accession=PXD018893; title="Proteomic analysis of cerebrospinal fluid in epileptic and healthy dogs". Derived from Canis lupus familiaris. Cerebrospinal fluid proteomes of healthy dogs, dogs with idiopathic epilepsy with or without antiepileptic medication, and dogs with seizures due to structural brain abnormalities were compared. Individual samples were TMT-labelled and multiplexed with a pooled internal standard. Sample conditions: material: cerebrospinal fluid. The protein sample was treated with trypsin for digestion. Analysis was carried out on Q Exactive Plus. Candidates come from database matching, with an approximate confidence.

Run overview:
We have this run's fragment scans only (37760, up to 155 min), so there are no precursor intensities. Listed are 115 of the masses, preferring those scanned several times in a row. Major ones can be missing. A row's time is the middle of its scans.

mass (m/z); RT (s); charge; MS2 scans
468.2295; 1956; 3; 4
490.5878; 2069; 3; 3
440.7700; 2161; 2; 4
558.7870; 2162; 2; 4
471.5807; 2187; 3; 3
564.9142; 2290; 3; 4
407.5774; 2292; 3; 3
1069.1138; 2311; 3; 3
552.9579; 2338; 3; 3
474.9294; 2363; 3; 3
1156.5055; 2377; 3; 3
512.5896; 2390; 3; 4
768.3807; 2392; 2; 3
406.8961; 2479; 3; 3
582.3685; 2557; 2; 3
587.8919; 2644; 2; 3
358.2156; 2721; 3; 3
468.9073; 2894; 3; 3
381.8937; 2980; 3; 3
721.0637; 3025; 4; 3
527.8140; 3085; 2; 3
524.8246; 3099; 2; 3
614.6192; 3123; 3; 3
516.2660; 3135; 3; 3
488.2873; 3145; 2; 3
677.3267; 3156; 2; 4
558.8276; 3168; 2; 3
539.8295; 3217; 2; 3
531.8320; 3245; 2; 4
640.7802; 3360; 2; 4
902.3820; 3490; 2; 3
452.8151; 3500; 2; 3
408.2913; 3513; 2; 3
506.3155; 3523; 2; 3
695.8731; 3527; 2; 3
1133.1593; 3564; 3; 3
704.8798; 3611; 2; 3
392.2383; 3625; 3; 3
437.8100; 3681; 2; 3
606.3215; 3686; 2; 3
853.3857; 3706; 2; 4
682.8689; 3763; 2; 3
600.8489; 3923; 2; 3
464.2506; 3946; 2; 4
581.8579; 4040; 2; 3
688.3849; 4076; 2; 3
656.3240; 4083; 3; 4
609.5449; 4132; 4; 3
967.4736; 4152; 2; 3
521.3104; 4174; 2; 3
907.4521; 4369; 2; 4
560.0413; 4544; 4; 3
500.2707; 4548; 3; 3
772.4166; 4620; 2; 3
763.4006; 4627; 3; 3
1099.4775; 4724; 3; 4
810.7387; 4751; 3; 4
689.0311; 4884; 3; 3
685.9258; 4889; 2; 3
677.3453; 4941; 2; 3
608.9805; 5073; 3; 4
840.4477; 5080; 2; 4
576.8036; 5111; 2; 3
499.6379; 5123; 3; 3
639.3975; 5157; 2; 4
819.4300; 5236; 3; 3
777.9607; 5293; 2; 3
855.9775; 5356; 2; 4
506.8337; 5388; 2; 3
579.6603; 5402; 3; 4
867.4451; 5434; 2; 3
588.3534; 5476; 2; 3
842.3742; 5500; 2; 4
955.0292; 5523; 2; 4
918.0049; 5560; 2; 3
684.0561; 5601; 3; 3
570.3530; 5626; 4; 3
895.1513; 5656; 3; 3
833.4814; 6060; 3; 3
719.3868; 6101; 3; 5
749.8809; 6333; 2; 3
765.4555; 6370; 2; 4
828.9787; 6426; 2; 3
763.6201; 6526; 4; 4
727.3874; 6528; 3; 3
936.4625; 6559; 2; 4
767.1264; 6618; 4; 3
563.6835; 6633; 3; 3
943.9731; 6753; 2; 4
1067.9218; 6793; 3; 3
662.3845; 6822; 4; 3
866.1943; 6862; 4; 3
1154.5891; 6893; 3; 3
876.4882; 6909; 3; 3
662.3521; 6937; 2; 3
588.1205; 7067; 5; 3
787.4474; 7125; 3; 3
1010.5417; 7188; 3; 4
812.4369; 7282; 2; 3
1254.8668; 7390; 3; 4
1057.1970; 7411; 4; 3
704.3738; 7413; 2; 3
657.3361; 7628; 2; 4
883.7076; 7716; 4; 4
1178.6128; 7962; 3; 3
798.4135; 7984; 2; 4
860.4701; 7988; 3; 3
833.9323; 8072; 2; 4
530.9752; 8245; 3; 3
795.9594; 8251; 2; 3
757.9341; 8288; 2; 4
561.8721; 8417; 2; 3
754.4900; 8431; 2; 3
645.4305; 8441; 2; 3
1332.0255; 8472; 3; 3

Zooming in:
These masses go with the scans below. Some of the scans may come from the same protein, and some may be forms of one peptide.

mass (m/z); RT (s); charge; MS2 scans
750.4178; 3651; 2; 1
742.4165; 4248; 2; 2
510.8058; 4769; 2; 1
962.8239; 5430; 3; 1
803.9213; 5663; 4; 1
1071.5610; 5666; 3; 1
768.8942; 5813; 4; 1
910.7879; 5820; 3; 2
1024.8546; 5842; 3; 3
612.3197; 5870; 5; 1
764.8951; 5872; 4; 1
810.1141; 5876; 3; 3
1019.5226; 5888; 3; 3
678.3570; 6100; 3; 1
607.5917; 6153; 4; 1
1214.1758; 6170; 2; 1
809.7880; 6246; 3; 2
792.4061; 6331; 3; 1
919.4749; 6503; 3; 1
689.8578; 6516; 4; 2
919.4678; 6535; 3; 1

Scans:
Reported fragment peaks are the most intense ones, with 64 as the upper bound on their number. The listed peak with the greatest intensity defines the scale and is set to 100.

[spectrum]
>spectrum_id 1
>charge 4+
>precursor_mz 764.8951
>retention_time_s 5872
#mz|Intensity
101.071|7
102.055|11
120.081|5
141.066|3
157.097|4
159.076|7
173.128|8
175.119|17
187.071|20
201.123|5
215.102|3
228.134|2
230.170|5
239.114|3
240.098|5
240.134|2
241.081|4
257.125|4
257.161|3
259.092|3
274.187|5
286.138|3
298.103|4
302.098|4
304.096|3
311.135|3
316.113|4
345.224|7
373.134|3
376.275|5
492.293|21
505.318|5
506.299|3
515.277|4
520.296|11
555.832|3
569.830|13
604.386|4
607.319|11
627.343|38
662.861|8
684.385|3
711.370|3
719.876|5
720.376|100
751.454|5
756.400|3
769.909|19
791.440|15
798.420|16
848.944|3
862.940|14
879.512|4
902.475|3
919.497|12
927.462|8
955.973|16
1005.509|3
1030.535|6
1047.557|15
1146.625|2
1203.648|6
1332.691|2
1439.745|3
Call: [TMT6plex]-GSRPGAVGGAVDADVGEEGVQQALDFAVR
Confidence: 99%
Fragment assignments:
720.38: b14 2+
627.34: b12 2+
492.29: y4
187.07: internal DA
769.91: b15 2+
175.12: y1
955.97: b19 2+
798.42: b16 2+
1047.56: y9
791.44: y7
862.94: b17 2+
569.83: b11 2+
919.50: y8
607.32: y5
520.30: b10 2+
102.06: imm. E
927.46: b18 2+
662.86: b13 2+
159.08: internal DA-CO
101.07: imm. Q
345.22: y3
1030.54: y9-NH3
1203.65: y11
274.19: y2
120.08: imm. F
230.17: whole tag
316.11: internal GEE
257.13: internal QQ
298.10: internal GEE-H2O
302.10: internal DAD
157.10: internal VG
515.28: y9-H2O 2+
241.08: internal EE-H2O
902.48: y8-NH3
1005.51: b20 2+
286.14: internal AVD
257.16: y2-NH3
711.37: b14-H2O 2+
373.13: internal GEEG
1439.75: b14
259.09: internal EE
215.10: internal VD
1332.69: y12
1146.63: y10
228.13: internal VQ

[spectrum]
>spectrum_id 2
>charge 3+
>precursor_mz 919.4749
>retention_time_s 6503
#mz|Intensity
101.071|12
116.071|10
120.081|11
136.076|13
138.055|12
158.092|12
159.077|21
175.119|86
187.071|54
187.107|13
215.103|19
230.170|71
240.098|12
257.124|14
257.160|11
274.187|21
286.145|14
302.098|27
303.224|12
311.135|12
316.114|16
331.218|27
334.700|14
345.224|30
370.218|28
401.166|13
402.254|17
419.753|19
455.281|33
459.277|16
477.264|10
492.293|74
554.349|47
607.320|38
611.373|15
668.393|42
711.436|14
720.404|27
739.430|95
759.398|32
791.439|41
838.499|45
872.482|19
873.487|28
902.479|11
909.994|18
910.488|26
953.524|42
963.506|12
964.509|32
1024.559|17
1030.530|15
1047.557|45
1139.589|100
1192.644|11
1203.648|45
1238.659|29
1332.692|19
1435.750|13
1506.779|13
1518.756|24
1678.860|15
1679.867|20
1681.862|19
Compared with scan 1, the neutral mass is about 300.15 Da lighter. The peaks in common include scan 1's y2, y3, y4, y5, y7, y9, y11 and y12. Moved by the same mass: scan 1's b14 to 1139.59 (b11 here).
Call: [TMT6plex]-PGAVGGAVDADVGEEGVQQALDFAVR
Confidence: 99%
Fragment assignments:
1139.59: b11
739.43: b7
175.12: y1
492.29: y4
230.17: whole tag
187.07: internal DA
554.35: b4
838.50: b8
1047.56: y9
1203.65: y11
953.52: b9
668.39: b6
791.44: y7
607.32: y5
455.28: b3
345.22: y3
1238.66: b12
302.10: internal DAD
720.40: y6
1518.76: y14
159.08: internal DA-CO
274.19: y2
215.10: internal VD
1332.69: y12
1024.56: b10
316.11: internal GEE
611.37: b5
1030.53: y9-NH3
711.44: a7
257.12: internal QQ
401.17: internal VDAD
187.11: internal VD-CO
158.09: y1-NH3
101.07: imm. Q
120.08: imm. F
902.48: y8-NH3
257.16: y2-NH3

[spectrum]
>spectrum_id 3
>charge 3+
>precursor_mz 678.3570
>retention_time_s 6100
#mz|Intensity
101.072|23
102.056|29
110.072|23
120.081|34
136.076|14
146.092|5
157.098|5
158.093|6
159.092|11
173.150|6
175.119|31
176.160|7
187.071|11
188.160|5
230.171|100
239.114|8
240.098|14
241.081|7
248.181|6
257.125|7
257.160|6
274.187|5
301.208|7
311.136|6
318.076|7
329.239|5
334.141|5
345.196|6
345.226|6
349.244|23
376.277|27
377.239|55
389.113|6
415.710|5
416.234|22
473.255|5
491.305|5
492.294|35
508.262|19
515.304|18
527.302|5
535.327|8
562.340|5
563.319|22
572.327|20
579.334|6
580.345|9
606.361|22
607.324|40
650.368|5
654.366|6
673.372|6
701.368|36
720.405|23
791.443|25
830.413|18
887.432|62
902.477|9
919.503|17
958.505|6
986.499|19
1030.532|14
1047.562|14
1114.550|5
Compared with scan 2, this peptide measures about 723.35 Da lighter. The peaks in common include scan 2's y1, y2, y3, y4, y5, y6, y7 and y9. Moved by the same mass: scan 2's b10 to 301.21 (b1 here), b11 to 416.23 (b2 here), b12 to 515.30 (b3 here).
Call: [TMT6plex]-ADVGEEGVQQALDFAVR
Confidence: 99%
Fragment assignments:
230.17: whole tag
887.43: b7
607.32: y5
701.37: b5
492.29: y4
120.08: imm. F
175.12: y1
102.06: imm. E
791.44: y7
101.07: imm. Q
720.41: y6
416.23: b2
572.33: b4
986.50: b8
830.41: b6
515.30: b3
919.50: y8
1047.56: y9
1030.53: y9-NH3
187.07: internal GE
902.48: y8-NH3
257.13: internal QQ
301.21: b1
158.09: y1-NH3
345.23: y3
958.51: a8
673.37: a5
257.16: y2-NH3
1114.55: b9
334.14: internal DFA
274.19: y2
157.10: internal VG

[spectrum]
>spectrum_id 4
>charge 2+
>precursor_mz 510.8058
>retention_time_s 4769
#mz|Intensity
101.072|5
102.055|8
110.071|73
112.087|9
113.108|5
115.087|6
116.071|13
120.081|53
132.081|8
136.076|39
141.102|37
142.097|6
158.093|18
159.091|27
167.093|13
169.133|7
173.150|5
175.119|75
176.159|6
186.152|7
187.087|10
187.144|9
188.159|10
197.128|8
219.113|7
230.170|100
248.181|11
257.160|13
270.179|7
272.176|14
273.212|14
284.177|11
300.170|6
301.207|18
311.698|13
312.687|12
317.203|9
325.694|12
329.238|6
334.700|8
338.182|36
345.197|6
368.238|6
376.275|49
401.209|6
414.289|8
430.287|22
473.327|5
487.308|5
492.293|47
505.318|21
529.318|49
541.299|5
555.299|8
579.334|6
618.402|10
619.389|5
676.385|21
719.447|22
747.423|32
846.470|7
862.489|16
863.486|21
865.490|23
Compared with scan 3, the neutral mass is about 1012.45 Da lighter. The peaks in common include that scan's b1, y1 and y4.
Call: [TMT6plex]-ALDFAVR
Confidence: 98%
Fragment assignments:
230.17: whole tag
175.12: y1
120.08: imm. F
529.32: b3
492.29: y4
747.42: b5
676.39: b4
301.21: b1
158.09: y1-NH3
273.21: a1
257.16: y2-NH3
112.09: imm. R-NH3
414.29: b2

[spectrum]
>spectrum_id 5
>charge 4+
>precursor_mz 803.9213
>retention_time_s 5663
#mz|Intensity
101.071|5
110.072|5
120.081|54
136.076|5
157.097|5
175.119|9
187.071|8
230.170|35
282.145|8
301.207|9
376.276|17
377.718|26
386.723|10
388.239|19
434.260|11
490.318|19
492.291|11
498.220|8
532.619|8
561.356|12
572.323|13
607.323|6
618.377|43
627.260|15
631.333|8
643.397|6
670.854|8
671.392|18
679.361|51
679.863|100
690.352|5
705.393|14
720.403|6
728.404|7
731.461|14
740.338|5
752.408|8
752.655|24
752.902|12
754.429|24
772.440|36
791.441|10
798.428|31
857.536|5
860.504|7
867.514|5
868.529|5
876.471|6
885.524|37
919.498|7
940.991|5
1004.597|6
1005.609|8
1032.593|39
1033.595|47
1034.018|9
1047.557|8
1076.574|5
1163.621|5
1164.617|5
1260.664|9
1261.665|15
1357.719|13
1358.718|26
Relative to scan 1, this peptide measures about 156.10 Da heavier. Recurring here: that scan's y1, y4, y5, y7, y8 and y9. Moved by the same mass, divided by the ion's charge: scan 1's b12 2+ to 705.39 (b13 2+ here), b14 2+ to 798.43 (b15 2+ here), b16 2+ to 876.47 (b17 2+ here), b17 2+ to 940.99 (b18 2+ here), b19 2+ to 1034.02 (b20 2+ here).
Call: [TMT6plex]-RGSRPGAVGGAVDADVGEEGVQQALDFAVR
Confidence: 90%
Fragment assignments:
120.08: imm. F
230.17: whole tag
798.43: b15 2+
705.39: b13 2+
492.29: y4
791.44: y7
175.12: y1
1034.02: b20 2+
532.62: b15 3+
1047.56: y9
919.50: y8
720.40: y6
876.47: b17 2+
607.32: y5
101.07: imm. Q
940.99: b18 2+

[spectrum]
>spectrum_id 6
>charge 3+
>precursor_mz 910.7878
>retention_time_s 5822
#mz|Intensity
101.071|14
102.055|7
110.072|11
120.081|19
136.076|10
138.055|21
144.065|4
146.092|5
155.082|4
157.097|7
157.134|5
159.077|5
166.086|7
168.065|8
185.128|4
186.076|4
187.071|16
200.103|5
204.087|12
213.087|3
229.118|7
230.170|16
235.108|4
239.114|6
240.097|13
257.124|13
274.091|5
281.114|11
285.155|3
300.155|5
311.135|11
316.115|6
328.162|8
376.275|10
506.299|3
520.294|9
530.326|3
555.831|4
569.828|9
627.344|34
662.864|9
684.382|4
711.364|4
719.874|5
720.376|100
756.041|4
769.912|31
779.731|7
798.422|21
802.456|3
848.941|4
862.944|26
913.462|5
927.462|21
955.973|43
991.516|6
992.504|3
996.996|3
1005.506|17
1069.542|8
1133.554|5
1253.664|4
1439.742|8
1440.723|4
Against scan 1, the neutral mass is about 326.21 Da lighter. Recurring here: scan 1's b14, b14 2+, b15 2+, b16 2+, b17 2+, b18 2+, b19 2+ and b20 2+. Shifted by that mass: scan 1's y4 to 166.09 (y1 here), y5 to 281.11 (y2 here).
Call: [TMT6plex]-GSRPGAVGGAVDADVGEEGVQQALDF
Confidence: 99%
Fragment assignments:
720.38: b14 2+
955.97: b19 2+
627.34: b12 2+
769.91: b15 2+
862.94: b17 2+
927.46: b18 2+
798.42: b16 2+
120.08: imm. F
1005.51: b20 2+
230.17: whole tag
187.07: internal DA
101.07: imm. Q
257.12: internal QQ
281.11: y2
569.83: b11 2+
520.29: b10 2+
662.86: b13 2+
1439.74: b14
1069.54: b21 2+
328.16: internal QQA
157.10: internal VG
102.06: imm. E
229.12: internal LD
166.09: y1
316.12: internal GEE
1133.55: b22 2+
300.16: internal ALD
157.13: internal AL-CO
200.10: internal QA
159.08: internal DA-CO
185.13: internal AL
711.36: b14-H2O 2+
155.08: internal PG
530.33: b3
285.16: internal GVQ
997.00: b20-NH3 2+

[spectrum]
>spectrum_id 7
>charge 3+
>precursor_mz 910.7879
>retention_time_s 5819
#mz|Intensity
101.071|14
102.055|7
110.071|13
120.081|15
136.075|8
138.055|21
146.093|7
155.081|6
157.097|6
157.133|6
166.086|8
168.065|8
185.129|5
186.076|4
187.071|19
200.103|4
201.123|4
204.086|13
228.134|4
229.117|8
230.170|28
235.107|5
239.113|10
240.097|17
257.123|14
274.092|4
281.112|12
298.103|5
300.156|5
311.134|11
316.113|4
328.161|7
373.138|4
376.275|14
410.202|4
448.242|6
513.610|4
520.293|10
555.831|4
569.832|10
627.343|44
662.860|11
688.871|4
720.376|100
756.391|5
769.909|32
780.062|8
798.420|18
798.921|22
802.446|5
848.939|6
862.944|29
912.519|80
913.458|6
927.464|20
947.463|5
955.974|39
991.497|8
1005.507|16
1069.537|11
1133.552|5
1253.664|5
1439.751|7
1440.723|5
The same precursor as scan 6 and at about the same time. Shared peaks include that scan's b17 2+, b18 2+, b19 2+, b20 2+, b21 2+, b22 2+, y1 and y2.
Call: [TMT6plex]-GSRPGAVGGAVDADVGEEGVQQALDF
Confidence: 99%
Fragment assignments:
720.38: b14 2+
627.34: b12 2+
955.97: b19 2+
769.91: b15 2+
862.94: b17 2+
230.17: whole tag
798.92: b16 2+ isotope
927.46: b18 2+
187.07: internal DA
798.42: b16 2+
1005.51: b20 2+
120.08: imm. F
257.12: internal QQ
101.07: imm. Q
281.11: y2
662.86: b13 2+
1069.54: b21 2+
569.83: b11 2+
520.29: b10 2+
166.09: y1
229.12: internal LD
1439.75: b14
102.06: imm. E
328.16: internal QQA
157.13: internal AL-CO
155.08: internal PG
157.10: internal VG
298.10: internal GEE-H2O
1253.66: b12
1133.55: b22 2+
300.16: internal ALD
947.46: b19-NH3 2+
185.13: internal AL
316.11: internal GEE
373.14: internal GEEG
228.13: internal VQ
200.10: internal QA
201.12: internal LD-CO

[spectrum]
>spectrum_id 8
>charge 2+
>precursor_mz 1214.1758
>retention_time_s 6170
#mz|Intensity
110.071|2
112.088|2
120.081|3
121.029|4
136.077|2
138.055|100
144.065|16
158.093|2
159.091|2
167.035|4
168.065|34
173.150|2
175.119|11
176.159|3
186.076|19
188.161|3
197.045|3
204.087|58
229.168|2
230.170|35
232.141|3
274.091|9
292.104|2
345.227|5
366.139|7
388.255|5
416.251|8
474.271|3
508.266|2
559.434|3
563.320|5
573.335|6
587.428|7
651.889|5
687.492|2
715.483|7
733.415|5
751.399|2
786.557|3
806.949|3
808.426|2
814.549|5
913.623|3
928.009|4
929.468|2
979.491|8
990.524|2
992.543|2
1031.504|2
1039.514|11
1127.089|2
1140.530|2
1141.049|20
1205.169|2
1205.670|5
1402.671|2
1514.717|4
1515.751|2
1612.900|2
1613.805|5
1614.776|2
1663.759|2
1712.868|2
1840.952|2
Call: [TMT6plex]-K[TMT6plex]QVVSGMNYFLEVEIGR
Confidence: 99%
Fragment assignments:
230.17: whole tag
175.12: y1
715.48: b2
587.43: b1
573.34: y5
651.89: b8 2+
345.23: y3
814.55: b3
733.42: b9 2+
1613.81: y14
1205.67: p-NH3 2+
1514.72: y13
928.01: b12 2+
559.43: a1
806.95: b10 2+
913.62: b4
232.14: y2
474.27: y4
786.56: a3
120.08: imm. F
1712.87: y15
112.09: imm. R-NH3
1205.17: p-H2O 2+
1612.90: b10
136.08: imm. Y
687.49: a2
158.09: y1-NH3
1840.95: y16

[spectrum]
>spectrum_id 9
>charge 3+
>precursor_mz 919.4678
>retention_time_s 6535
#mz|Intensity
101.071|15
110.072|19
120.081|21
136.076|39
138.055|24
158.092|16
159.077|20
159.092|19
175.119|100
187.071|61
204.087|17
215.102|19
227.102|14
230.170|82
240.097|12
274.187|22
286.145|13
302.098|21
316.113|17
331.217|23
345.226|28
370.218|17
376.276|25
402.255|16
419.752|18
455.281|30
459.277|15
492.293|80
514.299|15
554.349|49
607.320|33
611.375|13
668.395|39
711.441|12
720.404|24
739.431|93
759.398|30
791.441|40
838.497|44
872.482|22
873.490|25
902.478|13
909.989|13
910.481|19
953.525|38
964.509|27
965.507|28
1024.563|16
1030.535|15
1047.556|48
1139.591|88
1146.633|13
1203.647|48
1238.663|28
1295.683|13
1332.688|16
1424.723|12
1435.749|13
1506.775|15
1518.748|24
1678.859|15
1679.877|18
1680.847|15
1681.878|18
Same precursor as scan 2. The peaks in common include that scan's y4, y5, y6, y7, y9, y11, y12 and y14.
Call: [TMT6plex]-PGAVGGAVDADVGEEGVQQALDFAVR
Confidence: 90%
Fragment assignments:
175.12: y1
739.43: b7
1139.59: b11
230.17: whole tag
492.29: y4
187.07: internal DA
554.35: b4
1047.56: y9
1203.65: y11
838.50: b8
791.44: y7
668.40: b6
953.53: b9
607.32: y5
455.28: b3
1238.66: b12
345.23: y3
720.40: y6
1518.75: y14
274.19: y2
302.10: internal DAD
120.08: imm. F
159.08: internal DA-CO
215.10: internal VD
316.11: internal GEE
158.09: y1-NH3
1024.56: b10
1332.69: y12
101.07: imm. Q
1030.54: y9-NH3
611.38: b5
902.48: y8-NH3
1146.63: y10
1295.68: b13
1424.72: b14

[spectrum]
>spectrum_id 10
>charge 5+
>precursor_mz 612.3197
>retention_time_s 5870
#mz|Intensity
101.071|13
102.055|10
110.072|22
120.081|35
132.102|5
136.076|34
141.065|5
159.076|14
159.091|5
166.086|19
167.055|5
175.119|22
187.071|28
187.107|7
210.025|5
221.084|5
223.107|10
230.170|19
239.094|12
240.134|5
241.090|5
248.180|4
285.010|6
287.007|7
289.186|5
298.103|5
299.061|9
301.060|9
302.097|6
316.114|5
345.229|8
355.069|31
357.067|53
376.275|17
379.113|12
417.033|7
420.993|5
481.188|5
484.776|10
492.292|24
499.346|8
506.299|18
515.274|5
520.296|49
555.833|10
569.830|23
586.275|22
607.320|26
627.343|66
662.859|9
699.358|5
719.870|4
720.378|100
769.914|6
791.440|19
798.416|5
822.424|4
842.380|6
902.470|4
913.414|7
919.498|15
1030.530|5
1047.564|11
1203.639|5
Call: [TMT6plex]-GSRPGAVGGAVDADVGEEGVQQALDFAVR as its M+1 isotope
Confidence: 99%
Fragment assignments:
720.38: b14 2+
627.34: b12 2+
520.30: b10 2+
120.08: imm. F
187.07: internal DA
607.32: y5
492.29: y4
569.83: b11 2+
175.12: y1
230.17: whole tag
791.44: y7
919.50: y8
159.08: internal DA-CO
101.07: imm. Q
1047.56: y9
102.06: imm. E
484.78: b9 2+
662.86: b13 2+
769.91: b15 2+
302.10: internal DAD
1030.53: y9-NH3
316.11: internal GEE
515.27: y9-H2O 2+
1203.64: y11
298.10: internal GEE-H2O
798.42: b16 2+
902.47: y8-NH3

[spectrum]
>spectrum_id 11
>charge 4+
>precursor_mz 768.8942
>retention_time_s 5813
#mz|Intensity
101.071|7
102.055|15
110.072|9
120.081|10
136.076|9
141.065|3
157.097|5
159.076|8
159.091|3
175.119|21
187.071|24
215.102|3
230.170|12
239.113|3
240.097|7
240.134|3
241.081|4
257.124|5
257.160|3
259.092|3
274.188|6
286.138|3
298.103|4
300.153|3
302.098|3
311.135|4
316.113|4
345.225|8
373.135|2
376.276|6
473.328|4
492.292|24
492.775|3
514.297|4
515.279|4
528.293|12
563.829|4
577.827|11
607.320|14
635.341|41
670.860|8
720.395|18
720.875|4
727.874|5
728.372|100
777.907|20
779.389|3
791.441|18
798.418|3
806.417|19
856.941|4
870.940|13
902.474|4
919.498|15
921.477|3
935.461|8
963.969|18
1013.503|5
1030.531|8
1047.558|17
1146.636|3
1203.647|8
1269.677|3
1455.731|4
Compared with scan 1, this peptide measures about 16.00 Da heavier. Shared peaks include scan 1's y3, y4, y5, y7, y8, y9, y10 and y11. Moved by the same mass, divided by the ion's charge: scan 1's b10 2+ to 528.29, b11 2+ to 577.83, b12 2+ to 635.34, b13 2+ to 670.86, b14 to 1455.73.
Call: [TMT6plex]-GSRP[Oxidation]GAVGGAVDADVGEEGVQQALDFAVR
Confidence: 65%
Fragment assignments:
728.37: b14 2+
635.34: b12 2+
492.29: y4
187.07: internal DA
175.12: y1
777.91: b15 2+
806.42: b16 2+
791.44: y7
963.97: b19 2+
1047.56: y9
919.50: y8
102.06: imm. E
607.32: y5
870.94: b17 2+
528.29: b10 2+
230.17: whole tag
577.83: b11 2+
120.08: imm. F
1203.65: y11
935.46: b18 2+
345.23: y3
1030.53: y9-NH3
670.86: b13 2+
159.08: internal DA-CO
101.07: imm. Q
274.19: y2
157.10: internal VG
1013.50: b20 2+
257.12: internal QQ
316.11: internal GEE
241.08: internal EE-H2O
902.47: y8-NH3
515.28: y9-H2O 2+
298.10: internal GEE-H2O
1455.73: b14
302.10: internal DAD
215.10: internal VD
286.14: internal AVD
257.16: y2-NH3
492.78: b9 2+
1146.64: y10
300.15: internal ALD
1269.68: b12
259.09: internal EE
373.14: internal GEEG

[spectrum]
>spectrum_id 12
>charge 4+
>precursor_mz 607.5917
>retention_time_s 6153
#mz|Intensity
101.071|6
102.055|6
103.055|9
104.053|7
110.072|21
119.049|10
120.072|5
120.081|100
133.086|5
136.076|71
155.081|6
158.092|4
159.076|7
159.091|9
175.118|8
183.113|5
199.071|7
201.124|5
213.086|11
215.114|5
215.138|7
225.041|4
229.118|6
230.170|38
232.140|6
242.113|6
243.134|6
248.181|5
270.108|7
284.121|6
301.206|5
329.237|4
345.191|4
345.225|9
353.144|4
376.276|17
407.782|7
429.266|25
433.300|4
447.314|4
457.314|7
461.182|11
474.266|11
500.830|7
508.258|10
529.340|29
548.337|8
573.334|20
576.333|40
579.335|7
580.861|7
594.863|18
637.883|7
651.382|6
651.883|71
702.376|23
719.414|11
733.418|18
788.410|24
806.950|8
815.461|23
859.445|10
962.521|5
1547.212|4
Same neutral mass as scan 8, in a different charge state and at about the same time. Recurring here: that scan's b8 2+, b9 2+, b10 2+, y1, y2, y3, y4 and y5.
Call: [TMT6plex]-K[TMT6plex]QVVSGMNYFLEVEIGR
Confidence: 99%
Fragment assignments:
120.08: imm. F
136.08: imm. Y
651.88: b8 2+
230.17: whole tag
529.34: b6 2+
815.46: y7
702.38: y6
573.33: y5
594.86: b7 2+
733.42: b9 2+
474.27: y4
345.23: y3
175.12: y1
806.95: b10 2+
104.05: imm. M
500.83: b5 2+
407.78: b3 2+
215.14: internal LE-CO
457.31: b4 2+
243.13: internal LE
102.06: imm. E
101.07: imm. Q
229.12: internal EV
232.14: y2
962.52: y8
201.12: internal EV-CO
215.11: y2-NH3
158.09: y1-NH3

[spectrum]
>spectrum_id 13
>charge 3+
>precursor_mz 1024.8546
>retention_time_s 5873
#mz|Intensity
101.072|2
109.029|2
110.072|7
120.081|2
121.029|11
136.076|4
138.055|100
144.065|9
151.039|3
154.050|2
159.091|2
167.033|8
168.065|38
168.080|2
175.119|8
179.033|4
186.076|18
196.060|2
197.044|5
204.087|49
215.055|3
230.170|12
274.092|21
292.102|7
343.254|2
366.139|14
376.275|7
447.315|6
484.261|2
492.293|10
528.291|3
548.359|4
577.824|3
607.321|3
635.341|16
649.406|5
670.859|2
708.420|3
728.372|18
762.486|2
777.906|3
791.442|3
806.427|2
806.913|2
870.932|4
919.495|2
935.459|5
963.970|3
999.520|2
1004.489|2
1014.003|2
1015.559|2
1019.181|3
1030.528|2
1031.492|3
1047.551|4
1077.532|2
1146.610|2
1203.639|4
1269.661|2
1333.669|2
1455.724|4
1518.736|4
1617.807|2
Compared with scan 1, this peptide measures about 15.99 Da heavier. Shared peaks include scan 1's y1, y4, y5, y7, y8, y9, y10 and y11. Shifted by that mass, divided by the ion's charge: that scan's b10 2+ to 528.29, b11 2+ to 577.82, b12 2+ to 635.34, b13 2+ to 670.86, b14 to 1455.72.
Call: [TMT6plex]-GSRP[Oxidation]GAVGGAVDADVGEEGVQQALDFAVR
Confidence: 65%
Fragment assignments:
728.37: b14 2+
635.34: b12 2+
230.17: whole tag
492.29: y4
175.12: y1
935.46: b18 2+
1203.64: y11
1047.55: y9
1455.72: b14
1518.74: y14
870.93: b17 2+
777.91: b15 2+
791.44: y7
1019.18: p-NH3 3+
963.97: b19 2+
577.82: b11 2+
528.29: b10 2+
607.32: y5
1269.66: b12
120.08: imm. F
101.07: imm. Q
919.50: y8
1004.49: b20-H2O 2+
670.86: b13 2+
1077.53: b21 2+
806.43: b16 2+
1030.53: y9-NH3
484.26: b9-NH3 2+
1146.61: y10
1617.81: y15

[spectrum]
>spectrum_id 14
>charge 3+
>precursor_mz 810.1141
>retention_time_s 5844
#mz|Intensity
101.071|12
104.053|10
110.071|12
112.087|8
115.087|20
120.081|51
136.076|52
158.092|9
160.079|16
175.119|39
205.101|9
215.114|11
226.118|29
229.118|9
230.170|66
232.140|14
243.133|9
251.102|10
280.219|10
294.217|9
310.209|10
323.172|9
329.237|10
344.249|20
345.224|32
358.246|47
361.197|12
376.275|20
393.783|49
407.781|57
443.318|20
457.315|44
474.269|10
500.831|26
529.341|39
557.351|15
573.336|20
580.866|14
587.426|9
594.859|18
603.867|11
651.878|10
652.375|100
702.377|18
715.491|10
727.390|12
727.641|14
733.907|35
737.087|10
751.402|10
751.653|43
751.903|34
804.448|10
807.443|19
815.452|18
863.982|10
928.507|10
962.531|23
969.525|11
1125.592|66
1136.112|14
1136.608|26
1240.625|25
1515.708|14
Compared with scan 12, the neutral mass is about 0.98 Da heavier. Recurring here: scan 12's b7 2+, y1, y2, y3, y4, y5, y6 and y8. Shifted by that mass, divided by the ion's charge: scan 12's b8 2+ to 652.38, b9 2+ to 733.91, b10 2+ to 807.44.
Call: [TMT6plex]-K[TMT6plex]QVVSGMN[Deamidated]YFLEVEIGR
Confidence: 99%
Fragment assignments:
652.38: b8 2+
230.17: whole tag
1125.59: y9
407.78: b3 2+
136.08: imm. Y
120.08: imm. F
358.25: b2 2+
457.32: b4 2+
175.12: y1
529.34: b6 2+
733.91: b9 2+
345.22: y3
500.83: b5 2+
1240.63: y10
962.53: y8
573.34: y5
807.44: b10 2+
702.38: y6
594.86: b7 2+
1515.71: y13
232.14: y2
101.07: imm. Q
215.11: y2-NH3
969.53: b13-NH3 2+
104.05: imm. M
474.27: y4
715.49: b2
928.51: b12 2+
863.98: b11 2+
243.13: internal LE
587.43: b1
294.22: b1 2+
158.09: y1-NH3
229.12: internal EV
112.09: imm. R-NH3

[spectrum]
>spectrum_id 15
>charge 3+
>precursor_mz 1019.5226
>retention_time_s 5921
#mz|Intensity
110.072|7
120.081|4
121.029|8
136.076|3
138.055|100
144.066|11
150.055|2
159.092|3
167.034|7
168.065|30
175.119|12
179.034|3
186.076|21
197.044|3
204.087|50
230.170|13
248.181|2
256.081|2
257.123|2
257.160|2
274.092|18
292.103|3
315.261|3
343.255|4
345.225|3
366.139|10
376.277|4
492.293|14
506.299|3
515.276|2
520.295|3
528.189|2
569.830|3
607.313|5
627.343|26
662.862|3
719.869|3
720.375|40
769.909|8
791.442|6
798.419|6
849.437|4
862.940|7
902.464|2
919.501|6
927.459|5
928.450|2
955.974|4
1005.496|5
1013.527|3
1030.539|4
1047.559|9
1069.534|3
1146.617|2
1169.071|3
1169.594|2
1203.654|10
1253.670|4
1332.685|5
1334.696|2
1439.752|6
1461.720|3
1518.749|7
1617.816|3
The same neutral mass as scan 1, at another charge. Shared peaks include that scan's y4, y5, y7, y8, y9, y10, y11 and y12.
Call: [TMT6plex]-GSRPGAVGGAVDADVGEEGVQQALDFAVR
Confidence: 99%
Fragment assignments:
720.38: b14 2+
627.34: b12 2+
492.29: y4
230.17: whole tag
175.12: y1
1203.65: y11
1047.56: y9
769.91: b15 2+
1518.75: y14
862.94: b17 2+
1439.75: b14
791.44: y7
798.42: b16 2+
919.50: y8
607.31: y5
1005.50: b20 2+
1332.69: y12
927.46: b18 2+
955.97: b19 2+
1030.54: y9-NH3
1253.67: b12
120.08: imm. F
345.23: y3
569.83: b11 2+
1013.53: p-H2O 3+
662.86: b13 2+
1617.82: y15
1461.72: y13
1169.07: b23 2+
1069.53: b21 2+
520.30: b10 2+
257.16: y2-NH3
1146.62: y10
515.28: y9-H2O 2+
257.12: internal QQ

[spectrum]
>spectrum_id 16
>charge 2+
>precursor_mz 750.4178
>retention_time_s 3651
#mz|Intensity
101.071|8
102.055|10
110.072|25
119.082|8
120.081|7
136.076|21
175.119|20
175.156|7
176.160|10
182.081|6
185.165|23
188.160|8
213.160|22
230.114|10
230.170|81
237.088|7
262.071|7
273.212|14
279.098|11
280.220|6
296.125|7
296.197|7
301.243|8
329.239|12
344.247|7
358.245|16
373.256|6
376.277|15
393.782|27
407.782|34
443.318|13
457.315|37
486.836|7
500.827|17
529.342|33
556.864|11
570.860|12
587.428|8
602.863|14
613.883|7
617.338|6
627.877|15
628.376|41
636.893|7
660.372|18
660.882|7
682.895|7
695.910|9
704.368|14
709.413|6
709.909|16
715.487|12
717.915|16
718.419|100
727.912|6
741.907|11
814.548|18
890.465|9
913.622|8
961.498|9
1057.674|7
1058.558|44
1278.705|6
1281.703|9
Compared with scan 8, the neutral mass is about 927.52 Da lighter. Shared peaks include scan 8's b1, b2, b3 and b4.
Call: [TMT6plex]-K[TMT6plex]QVVSGM[Oxidation]NY
Confidence: 99%
Fragment assignments:
718.42: p-CH4SO 2+
230.17: whole tag
457.32: b4 2+
529.34: b6 2+
136.08: imm. Y
814.55: b3
500.83: b5 2+
602.86: b7 2+
715.49: b2
741.91: p-NH3 2+
279.10: y2-NH3
587.43: b1
101.07: imm. Q
913.62: b4
296.13: y2
1057.67: b6
182.08: y1

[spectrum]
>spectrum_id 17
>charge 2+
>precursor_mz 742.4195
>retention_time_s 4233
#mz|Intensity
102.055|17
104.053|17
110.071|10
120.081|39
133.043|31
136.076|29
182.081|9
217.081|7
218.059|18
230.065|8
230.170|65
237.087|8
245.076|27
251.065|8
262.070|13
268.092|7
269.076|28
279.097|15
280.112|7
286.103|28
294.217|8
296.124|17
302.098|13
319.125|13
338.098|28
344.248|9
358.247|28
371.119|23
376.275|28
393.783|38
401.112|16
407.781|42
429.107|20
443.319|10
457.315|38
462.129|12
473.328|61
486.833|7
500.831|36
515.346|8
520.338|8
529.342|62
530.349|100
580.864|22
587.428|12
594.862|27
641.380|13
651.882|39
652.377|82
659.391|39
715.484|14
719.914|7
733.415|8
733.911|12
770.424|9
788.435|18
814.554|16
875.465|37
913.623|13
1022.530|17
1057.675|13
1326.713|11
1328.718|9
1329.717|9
Relative to scan 16, this peptide measures about 16.00 Da lighter. Recurring here: scan 16's b3, b4, b4 2+, b5 2+, b6, b6 2+, y1 and y2. Shifted by that mass, divided by the ion's charge: that scan's b7 2+ to 594.86.
Call: [TMT6plex]-K[TMT6plex]QVVSGMNY
Confidence: 99%
Fragment assignments:
230.17: whole tag
529.34: b6 2+
651.88: b8 2+
457.32: b4 2+
500.83: b5 2+
136.08: imm. Y
594.86: b7 2+
104.05: imm. M
296.12: y2
814.55: b3
279.10: y2-NH3
715.48: b2
1057.68: b6
913.62: b4
587.43: b1
733.91: p-NH3 2+
182.08: y1
520.34: b6-H2O 2+
733.42: p-H2O 2+

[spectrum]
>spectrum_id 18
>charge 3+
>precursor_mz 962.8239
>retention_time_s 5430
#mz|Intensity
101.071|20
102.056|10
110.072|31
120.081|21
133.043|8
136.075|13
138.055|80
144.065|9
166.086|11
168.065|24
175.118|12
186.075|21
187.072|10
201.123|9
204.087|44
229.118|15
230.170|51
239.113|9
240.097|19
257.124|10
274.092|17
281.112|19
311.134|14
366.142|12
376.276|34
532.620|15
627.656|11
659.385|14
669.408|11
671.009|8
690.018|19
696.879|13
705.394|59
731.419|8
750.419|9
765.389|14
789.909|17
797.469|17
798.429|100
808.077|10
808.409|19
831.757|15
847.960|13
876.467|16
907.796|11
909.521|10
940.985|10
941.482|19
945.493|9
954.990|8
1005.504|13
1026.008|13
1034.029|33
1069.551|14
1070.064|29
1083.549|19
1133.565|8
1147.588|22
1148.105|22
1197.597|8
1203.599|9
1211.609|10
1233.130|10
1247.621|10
Relative to scan 7, the neutral mass is about 156.11 Da heavier. Recurring here: that scan's y1 and y2. Moved by the same mass, divided by the ion's charge: scan 7's b12 2+ to 705.39 (b13 2+ here), b14 2+ to 798.43 (b15 2+ here), b15 2+ to 847.96 (b16 2+ here), b16 2+ to 876.47 (b17 2+ here), b17 2+ to 940.99 (b18 2+ here).
Call: [TMT6plex]-RGSRPGAVGGAVDADVGEEGVQQALDF
Confidence: 90%
Fragment assignments:
798.43: b15 2+
705.39: b13 2+
230.17: whole tag
1034.03: b20 2+
1147.59: b22 2+
120.08: imm. F
101.07: imm. Q
281.11: y2
1083.55: b21 2+
941.48: b18 2+ isotope
789.91: b15-NH3 2+
876.47: b17 2+
847.96: b16 2+
1005.50: b19 2+
696.88: b13-NH3 2+
669.41: b4-NH3
166.09: y1
102.06: imm. E
1211.61: b23 2+
940.99: b18 2+

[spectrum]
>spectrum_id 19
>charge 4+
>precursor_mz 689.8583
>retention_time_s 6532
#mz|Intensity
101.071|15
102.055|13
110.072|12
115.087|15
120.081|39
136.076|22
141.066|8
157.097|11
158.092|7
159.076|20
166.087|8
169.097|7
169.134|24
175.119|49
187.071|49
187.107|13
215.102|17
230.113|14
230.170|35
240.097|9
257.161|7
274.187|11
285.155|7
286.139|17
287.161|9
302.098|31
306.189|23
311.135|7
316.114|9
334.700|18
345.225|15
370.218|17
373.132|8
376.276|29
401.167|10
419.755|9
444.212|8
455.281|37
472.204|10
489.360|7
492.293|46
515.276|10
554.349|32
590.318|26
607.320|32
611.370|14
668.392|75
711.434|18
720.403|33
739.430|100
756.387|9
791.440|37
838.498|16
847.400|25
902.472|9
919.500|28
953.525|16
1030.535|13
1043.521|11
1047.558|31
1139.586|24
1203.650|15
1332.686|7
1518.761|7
The same neutral mass as scan 2, at another charge and at about the same time. The peaks in common include that scan's y4, y5, y6, y7, y9, y11, y12 and y14.
Call: [TMT6plex]-PGAVGGAVDADVGEEGVQQALDFAVR
Confidence: 99%
Fragment assignments:
739.43: b7
668.39: b6
175.12: y1
187.07: internal DA
492.29: y4
120.08: imm. F
455.28: b3
791.44: y7
230.17: whole tag
720.40: y6
607.32: y5
554.35: b4
302.10: internal DAD
1047.56: y9
919.50: y8
1139.59: b11
159.08: internal DA-CO
711.43: a7
215.10: internal VD
286.14: internal AVD
838.50: b8
953.53: b9
345.23: y3
101.07: imm. Q
1203.65: y11
611.37: b5
187.11: internal VD-CO
1030.54: y9-NH3
102.06: imm. E
157.10: internal VG
274.19: y2
515.28: y9-H2O 2+
401.17: internal VDAD
902.47: y8-NH3
316.11: internal GEE
373.13: internal GEEG
285.16: internal GVQ
158.09: y1-NH3
257.16: y2-NH3
1332.69: y12
1518.76: y14

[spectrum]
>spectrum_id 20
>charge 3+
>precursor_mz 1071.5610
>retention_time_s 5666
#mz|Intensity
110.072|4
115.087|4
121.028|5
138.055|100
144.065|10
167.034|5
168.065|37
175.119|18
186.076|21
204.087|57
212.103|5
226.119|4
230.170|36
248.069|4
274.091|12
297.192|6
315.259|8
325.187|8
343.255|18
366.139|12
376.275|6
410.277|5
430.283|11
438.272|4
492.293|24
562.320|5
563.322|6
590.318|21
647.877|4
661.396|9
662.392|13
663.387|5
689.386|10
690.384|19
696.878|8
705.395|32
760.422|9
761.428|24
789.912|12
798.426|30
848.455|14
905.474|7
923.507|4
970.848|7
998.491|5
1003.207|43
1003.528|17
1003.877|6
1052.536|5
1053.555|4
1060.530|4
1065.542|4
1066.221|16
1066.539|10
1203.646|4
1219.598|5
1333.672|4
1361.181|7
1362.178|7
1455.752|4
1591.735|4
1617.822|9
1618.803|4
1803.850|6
Same neutral mass as scan 5, in a different charge state and at about the same time. Recurring here: that scan's b13 2+, b15 2+, y1 and y4.
Call: [TMT6plex]-RGSRPGAVGGAVDADVGEEGVQQALDFAVR
Confidence: 60%
Fragment assignments:
230.17: whole tag
705.40: b13 2+
798.43: b15 2+
492.29: y4
175.12: y1
789.91: b15-NH3 2+
1617.82: y15
696.88: b13-NH3 2+
1361.18: b26 2+
1203.65: y11
1333.67: y27-NH3 2+
647.88: b12 2+

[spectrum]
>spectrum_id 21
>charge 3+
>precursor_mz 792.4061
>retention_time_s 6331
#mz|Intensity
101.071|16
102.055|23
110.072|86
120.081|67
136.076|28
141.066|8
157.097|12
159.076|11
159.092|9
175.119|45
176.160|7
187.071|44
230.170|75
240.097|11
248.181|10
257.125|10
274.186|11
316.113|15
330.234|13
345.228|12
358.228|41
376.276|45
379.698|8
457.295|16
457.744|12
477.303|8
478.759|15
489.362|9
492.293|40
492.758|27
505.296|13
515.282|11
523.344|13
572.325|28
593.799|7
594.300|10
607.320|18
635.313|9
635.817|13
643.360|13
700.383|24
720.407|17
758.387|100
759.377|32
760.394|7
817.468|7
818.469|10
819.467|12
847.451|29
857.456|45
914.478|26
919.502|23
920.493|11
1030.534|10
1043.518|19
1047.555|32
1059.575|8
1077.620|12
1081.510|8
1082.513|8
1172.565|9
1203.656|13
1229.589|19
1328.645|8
Against scan 3, this peptide measures about 342.15 Da heavier. Shared peaks include that scan's y1, y2, y3, y4, y5, y6, y8 and y9. Shifted by that mass: scan 3's b1 to 643.36 (b5 here), b2 to 758.39 (b6 here), b3 to 857.46 (b7 here), b4 to 914.48 (b8 here), b5 to 1043.52 (b9 here).
Call: [TMT6plex]-GAVDADVGEEGVQQALDFAVR
Confidence: 99%
Fragment assignments:
758.39: b6
230.17: whole tag
120.08: imm. F
857.46: b7
175.12: y1
187.07: internal DA
358.23: b2
492.29: y4
1047.56: y9
572.33: b4
914.48: b8
919.50: y8
102.06: imm. E
1229.59: b11
1043.52: b9
607.32: y5
720.41: y6
101.07: imm. Q
457.30: b3
316.11: internal GEE
1203.66: y11
330.23: a2
643.36: b5
157.10: internal VG
345.23: y3
159.08: internal DA-CO
274.19: y2
515.28: y9-H2O 2+
257.13: internal QQ
1030.53: y9-NH3
1172.57: b10
1328.65: b12

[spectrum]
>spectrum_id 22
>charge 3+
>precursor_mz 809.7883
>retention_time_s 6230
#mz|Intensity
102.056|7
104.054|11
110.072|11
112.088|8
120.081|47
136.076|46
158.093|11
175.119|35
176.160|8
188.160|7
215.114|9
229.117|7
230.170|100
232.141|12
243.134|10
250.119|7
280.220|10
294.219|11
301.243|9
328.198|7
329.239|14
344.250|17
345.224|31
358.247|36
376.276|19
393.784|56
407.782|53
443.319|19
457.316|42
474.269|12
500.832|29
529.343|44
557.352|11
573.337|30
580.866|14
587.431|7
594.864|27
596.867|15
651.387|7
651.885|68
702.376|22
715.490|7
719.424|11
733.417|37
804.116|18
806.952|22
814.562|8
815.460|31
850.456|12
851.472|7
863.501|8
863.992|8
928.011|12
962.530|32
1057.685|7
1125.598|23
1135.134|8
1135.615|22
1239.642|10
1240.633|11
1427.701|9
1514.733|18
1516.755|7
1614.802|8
The same neutral mass as scan 12, in a different charge state. Shared peaks include that scan's y1, y2, y3, y4, y5, y6, y7 and y8.
Call: [TMT6plex]-K[TMT6plex]QVVSGMNYFLEVEIGR
Confidence: 99%
Fragment assignments:
230.17: whole tag
651.89: b8 2+
407.78: b3 2+
120.08: imm. F
136.08: imm. Y
529.34: b6 2+
457.32: b4 2+
733.42: b9 2+
358.25: b2 2+
175.12: y1
962.53: y8
345.22: y3
815.46: y7
573.34: y5
500.83: b5 2+
594.86: b7 2+
1125.60: y9
806.95: b10 2+
702.38: y6
1514.73: y13
804.12: p-NH3 3+
232.14: y2
474.27: y4
928.01: b12 2+
158.09: y1-NH3
104.05: imm. M
294.22: b1 2+
1239.64: y10
243.13: internal LE
1427.70: y12
215.11: y2-NH3
863.50: b11 2+
112.09: imm. R-NH3
814.56: b3
715.49: b2
102.06: imm. E
587.43: b1
229.12: internal EV
328.20: y3-NH3
1057.69: b6

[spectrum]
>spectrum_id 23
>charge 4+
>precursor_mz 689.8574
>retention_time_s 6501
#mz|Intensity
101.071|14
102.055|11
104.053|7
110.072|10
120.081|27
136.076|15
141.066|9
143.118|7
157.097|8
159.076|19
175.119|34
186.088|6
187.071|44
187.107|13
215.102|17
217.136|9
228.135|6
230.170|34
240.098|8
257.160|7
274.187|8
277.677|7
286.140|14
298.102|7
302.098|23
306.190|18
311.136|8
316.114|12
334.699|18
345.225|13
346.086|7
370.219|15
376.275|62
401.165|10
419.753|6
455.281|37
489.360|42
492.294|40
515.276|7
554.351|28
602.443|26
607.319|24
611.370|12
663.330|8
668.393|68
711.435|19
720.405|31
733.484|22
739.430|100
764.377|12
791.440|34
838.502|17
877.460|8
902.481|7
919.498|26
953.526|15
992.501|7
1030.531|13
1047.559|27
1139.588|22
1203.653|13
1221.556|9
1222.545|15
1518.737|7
The same neutral mass as scan 2, in a different charge state and at about the same time. Recurring here: scan 2's y2, y3, y4, y5, y6, y7, y9 and y11.
Call: [TMT6plex]-PGAVGGAVDADVGEEGVQQALDFAVR
Confidence: 99%
Fragment assignments:
739.43: b7
668.39: b6
187.07: internal DA
492.29: y4
455.28: b3
175.12: y1
230.17: whole tag
791.44: y7
720.41: y6
554.35: b4
120.08: imm. F
1047.56: y9
919.50: y8
607.32: y5
302.10: internal DAD
1139.59: b11
711.44: a7
159.08: internal DA-CO
215.10: internal VD
838.50: b8
953.53: b9
286.14: internal AVD
101.07: imm. Q
1030.53: y9-NH3
345.23: y3
187.11: internal VD-CO
1203.65: y11
316.11: internal GEE
611.37: b5
102.06: imm. E
401.17: internal VDAD
157.10: internal VG
274.19: y2
257.16: y2-NH3
902.48: y8-NH3
515.28: y9-H2O 2+
298.10: internal GEE-H2O
228.14: internal VQ
186.09: internal GGA

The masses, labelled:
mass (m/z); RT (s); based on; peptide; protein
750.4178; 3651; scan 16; [TMT6plex]-K[TMT6plex]QVVSGM[Oxidation]NY; Cystatin domain-containing protein (A0A8C0P7S5)
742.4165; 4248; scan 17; [TMT6plex]-K[TMT6plex]QVVSGMNY; Cystatin domain-containing protein (A0A8C0P7S5)
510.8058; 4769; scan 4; [TMT6plex]-ALDFAVR; Cystatin domain-containing protein (A0A8C0P7S5)
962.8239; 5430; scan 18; [TMT6plex]-RGSRPGAVGGAVDADVGEEGVQQALDF; Cystatin domain-containing protein (A0A8C0P7S5)
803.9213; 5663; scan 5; [TMT6plex]-RGSRPGAVGGAVDADVGEEGVQQALDFAVR; Cystatin domain-containing protein (A0A8C0P7S5)
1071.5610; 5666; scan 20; [TMT6plex]-RGSRPGAVGGAVDADVGEEGVQQALDFAVR (uncertain); Cystatin domain-containing protein (A0A8C0P7S5), if the peptide is right
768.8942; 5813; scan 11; [TMT6plex]-GSRP[Oxidation]GAVGGAVDADVGEEGVQQALDFAVR (uncertain); Cystatin domain-containing protein (A0A8C0P7S5), if the peptide is right
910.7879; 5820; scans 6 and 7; [TMT6plex]-GSRPGAVGGAVDADVGEEGVQQALDF; Cystatin domain-containing protein (A0A8C0P7S5)
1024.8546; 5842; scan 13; [TMT6plex]-GSRP[Oxidation]GAVGGAVDADVGEEGVQQALDFAVR (uncertain); Cystatin domain-containing protein (A0A8C0P7S5), if the peptide is right
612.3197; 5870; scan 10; [TMT6plex]-GSRPGAVGGAVDADVGEEGVQQALDFAVR as its M+1 isotope; Cystatin domain-containing protein (A0A8C0P7S5)
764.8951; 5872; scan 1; [TMT6plex]-GSRPGAVGGAVDADVGEEGVQQALDFAVR; Cystatin domain-containing protein (A0A8C0P7S5)
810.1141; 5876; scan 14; [TMT6plex]-K[TMT6plex]QVVSGMN[Deamidated]YFLEVEIGR; Cystatin domain-containing protein (A0A8C0P7S5)
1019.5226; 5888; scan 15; [TMT6plex]-GSRPGAVGGAVDADVGEEGVQQALDFAVR; Cystatin domain-containing protein (A0A8C0P7S5)
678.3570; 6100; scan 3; [TMT6plex]-ADVGEEGVQQALDFAVR; Cystatin domain-containing protein (A0A8C0P7S5)
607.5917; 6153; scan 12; [TMT6plex]-K[TMT6plex]QVVSGMNYFLEVEIGR; Cystatin domain-containing protein (A0A8C0P7S5)
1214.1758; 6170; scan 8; [TMT6plex]-K[TMT6plex]QVVSGMNYFLEVEIGR; Cystatin domain-containing protein (A0A8C0P7S5)
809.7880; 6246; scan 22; [TMT6plex]-K[TMT6plex]QVVSGMNYFLEVEIGR; Cystatin domain-containing protein (A0A8C0P7S5)
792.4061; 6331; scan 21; [TMT6plex]-GAVDADVGEEGVQQALDFAVR; Cystatin domain-containing protein (A0A8C0P7S5)
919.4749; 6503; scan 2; [TMT6plex]-PGAVGGAVDADVGEEGVQQALDFAVR; Cystatin domain-containing protein (A0A8C0P7S5)
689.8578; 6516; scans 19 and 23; [TMT6plex]-PGAVGGAVDADVGEEGVQQALDFAVR; Cystatin domain-containing protein (A0A8C0P7S5)
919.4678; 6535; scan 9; [TMT6plex]-PGAVGGAVDADVGEEGVQQALDFAVR; Cystatin domain-containing protein (A0A8C0P7S5)

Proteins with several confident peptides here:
- Scans 1, 2, 3, 4, 5, 6, 7, 8, 9, 10, 12, 14, 15, 16, 17, 18, 19, 21, 22 and 23: 10 peptides of Cystatin domain-containing protein (A0A8C0P7S5). These scans cover residues 187-216 and 238-254 of its 304 residues. Scans 11, 13 and 20 may belong here too.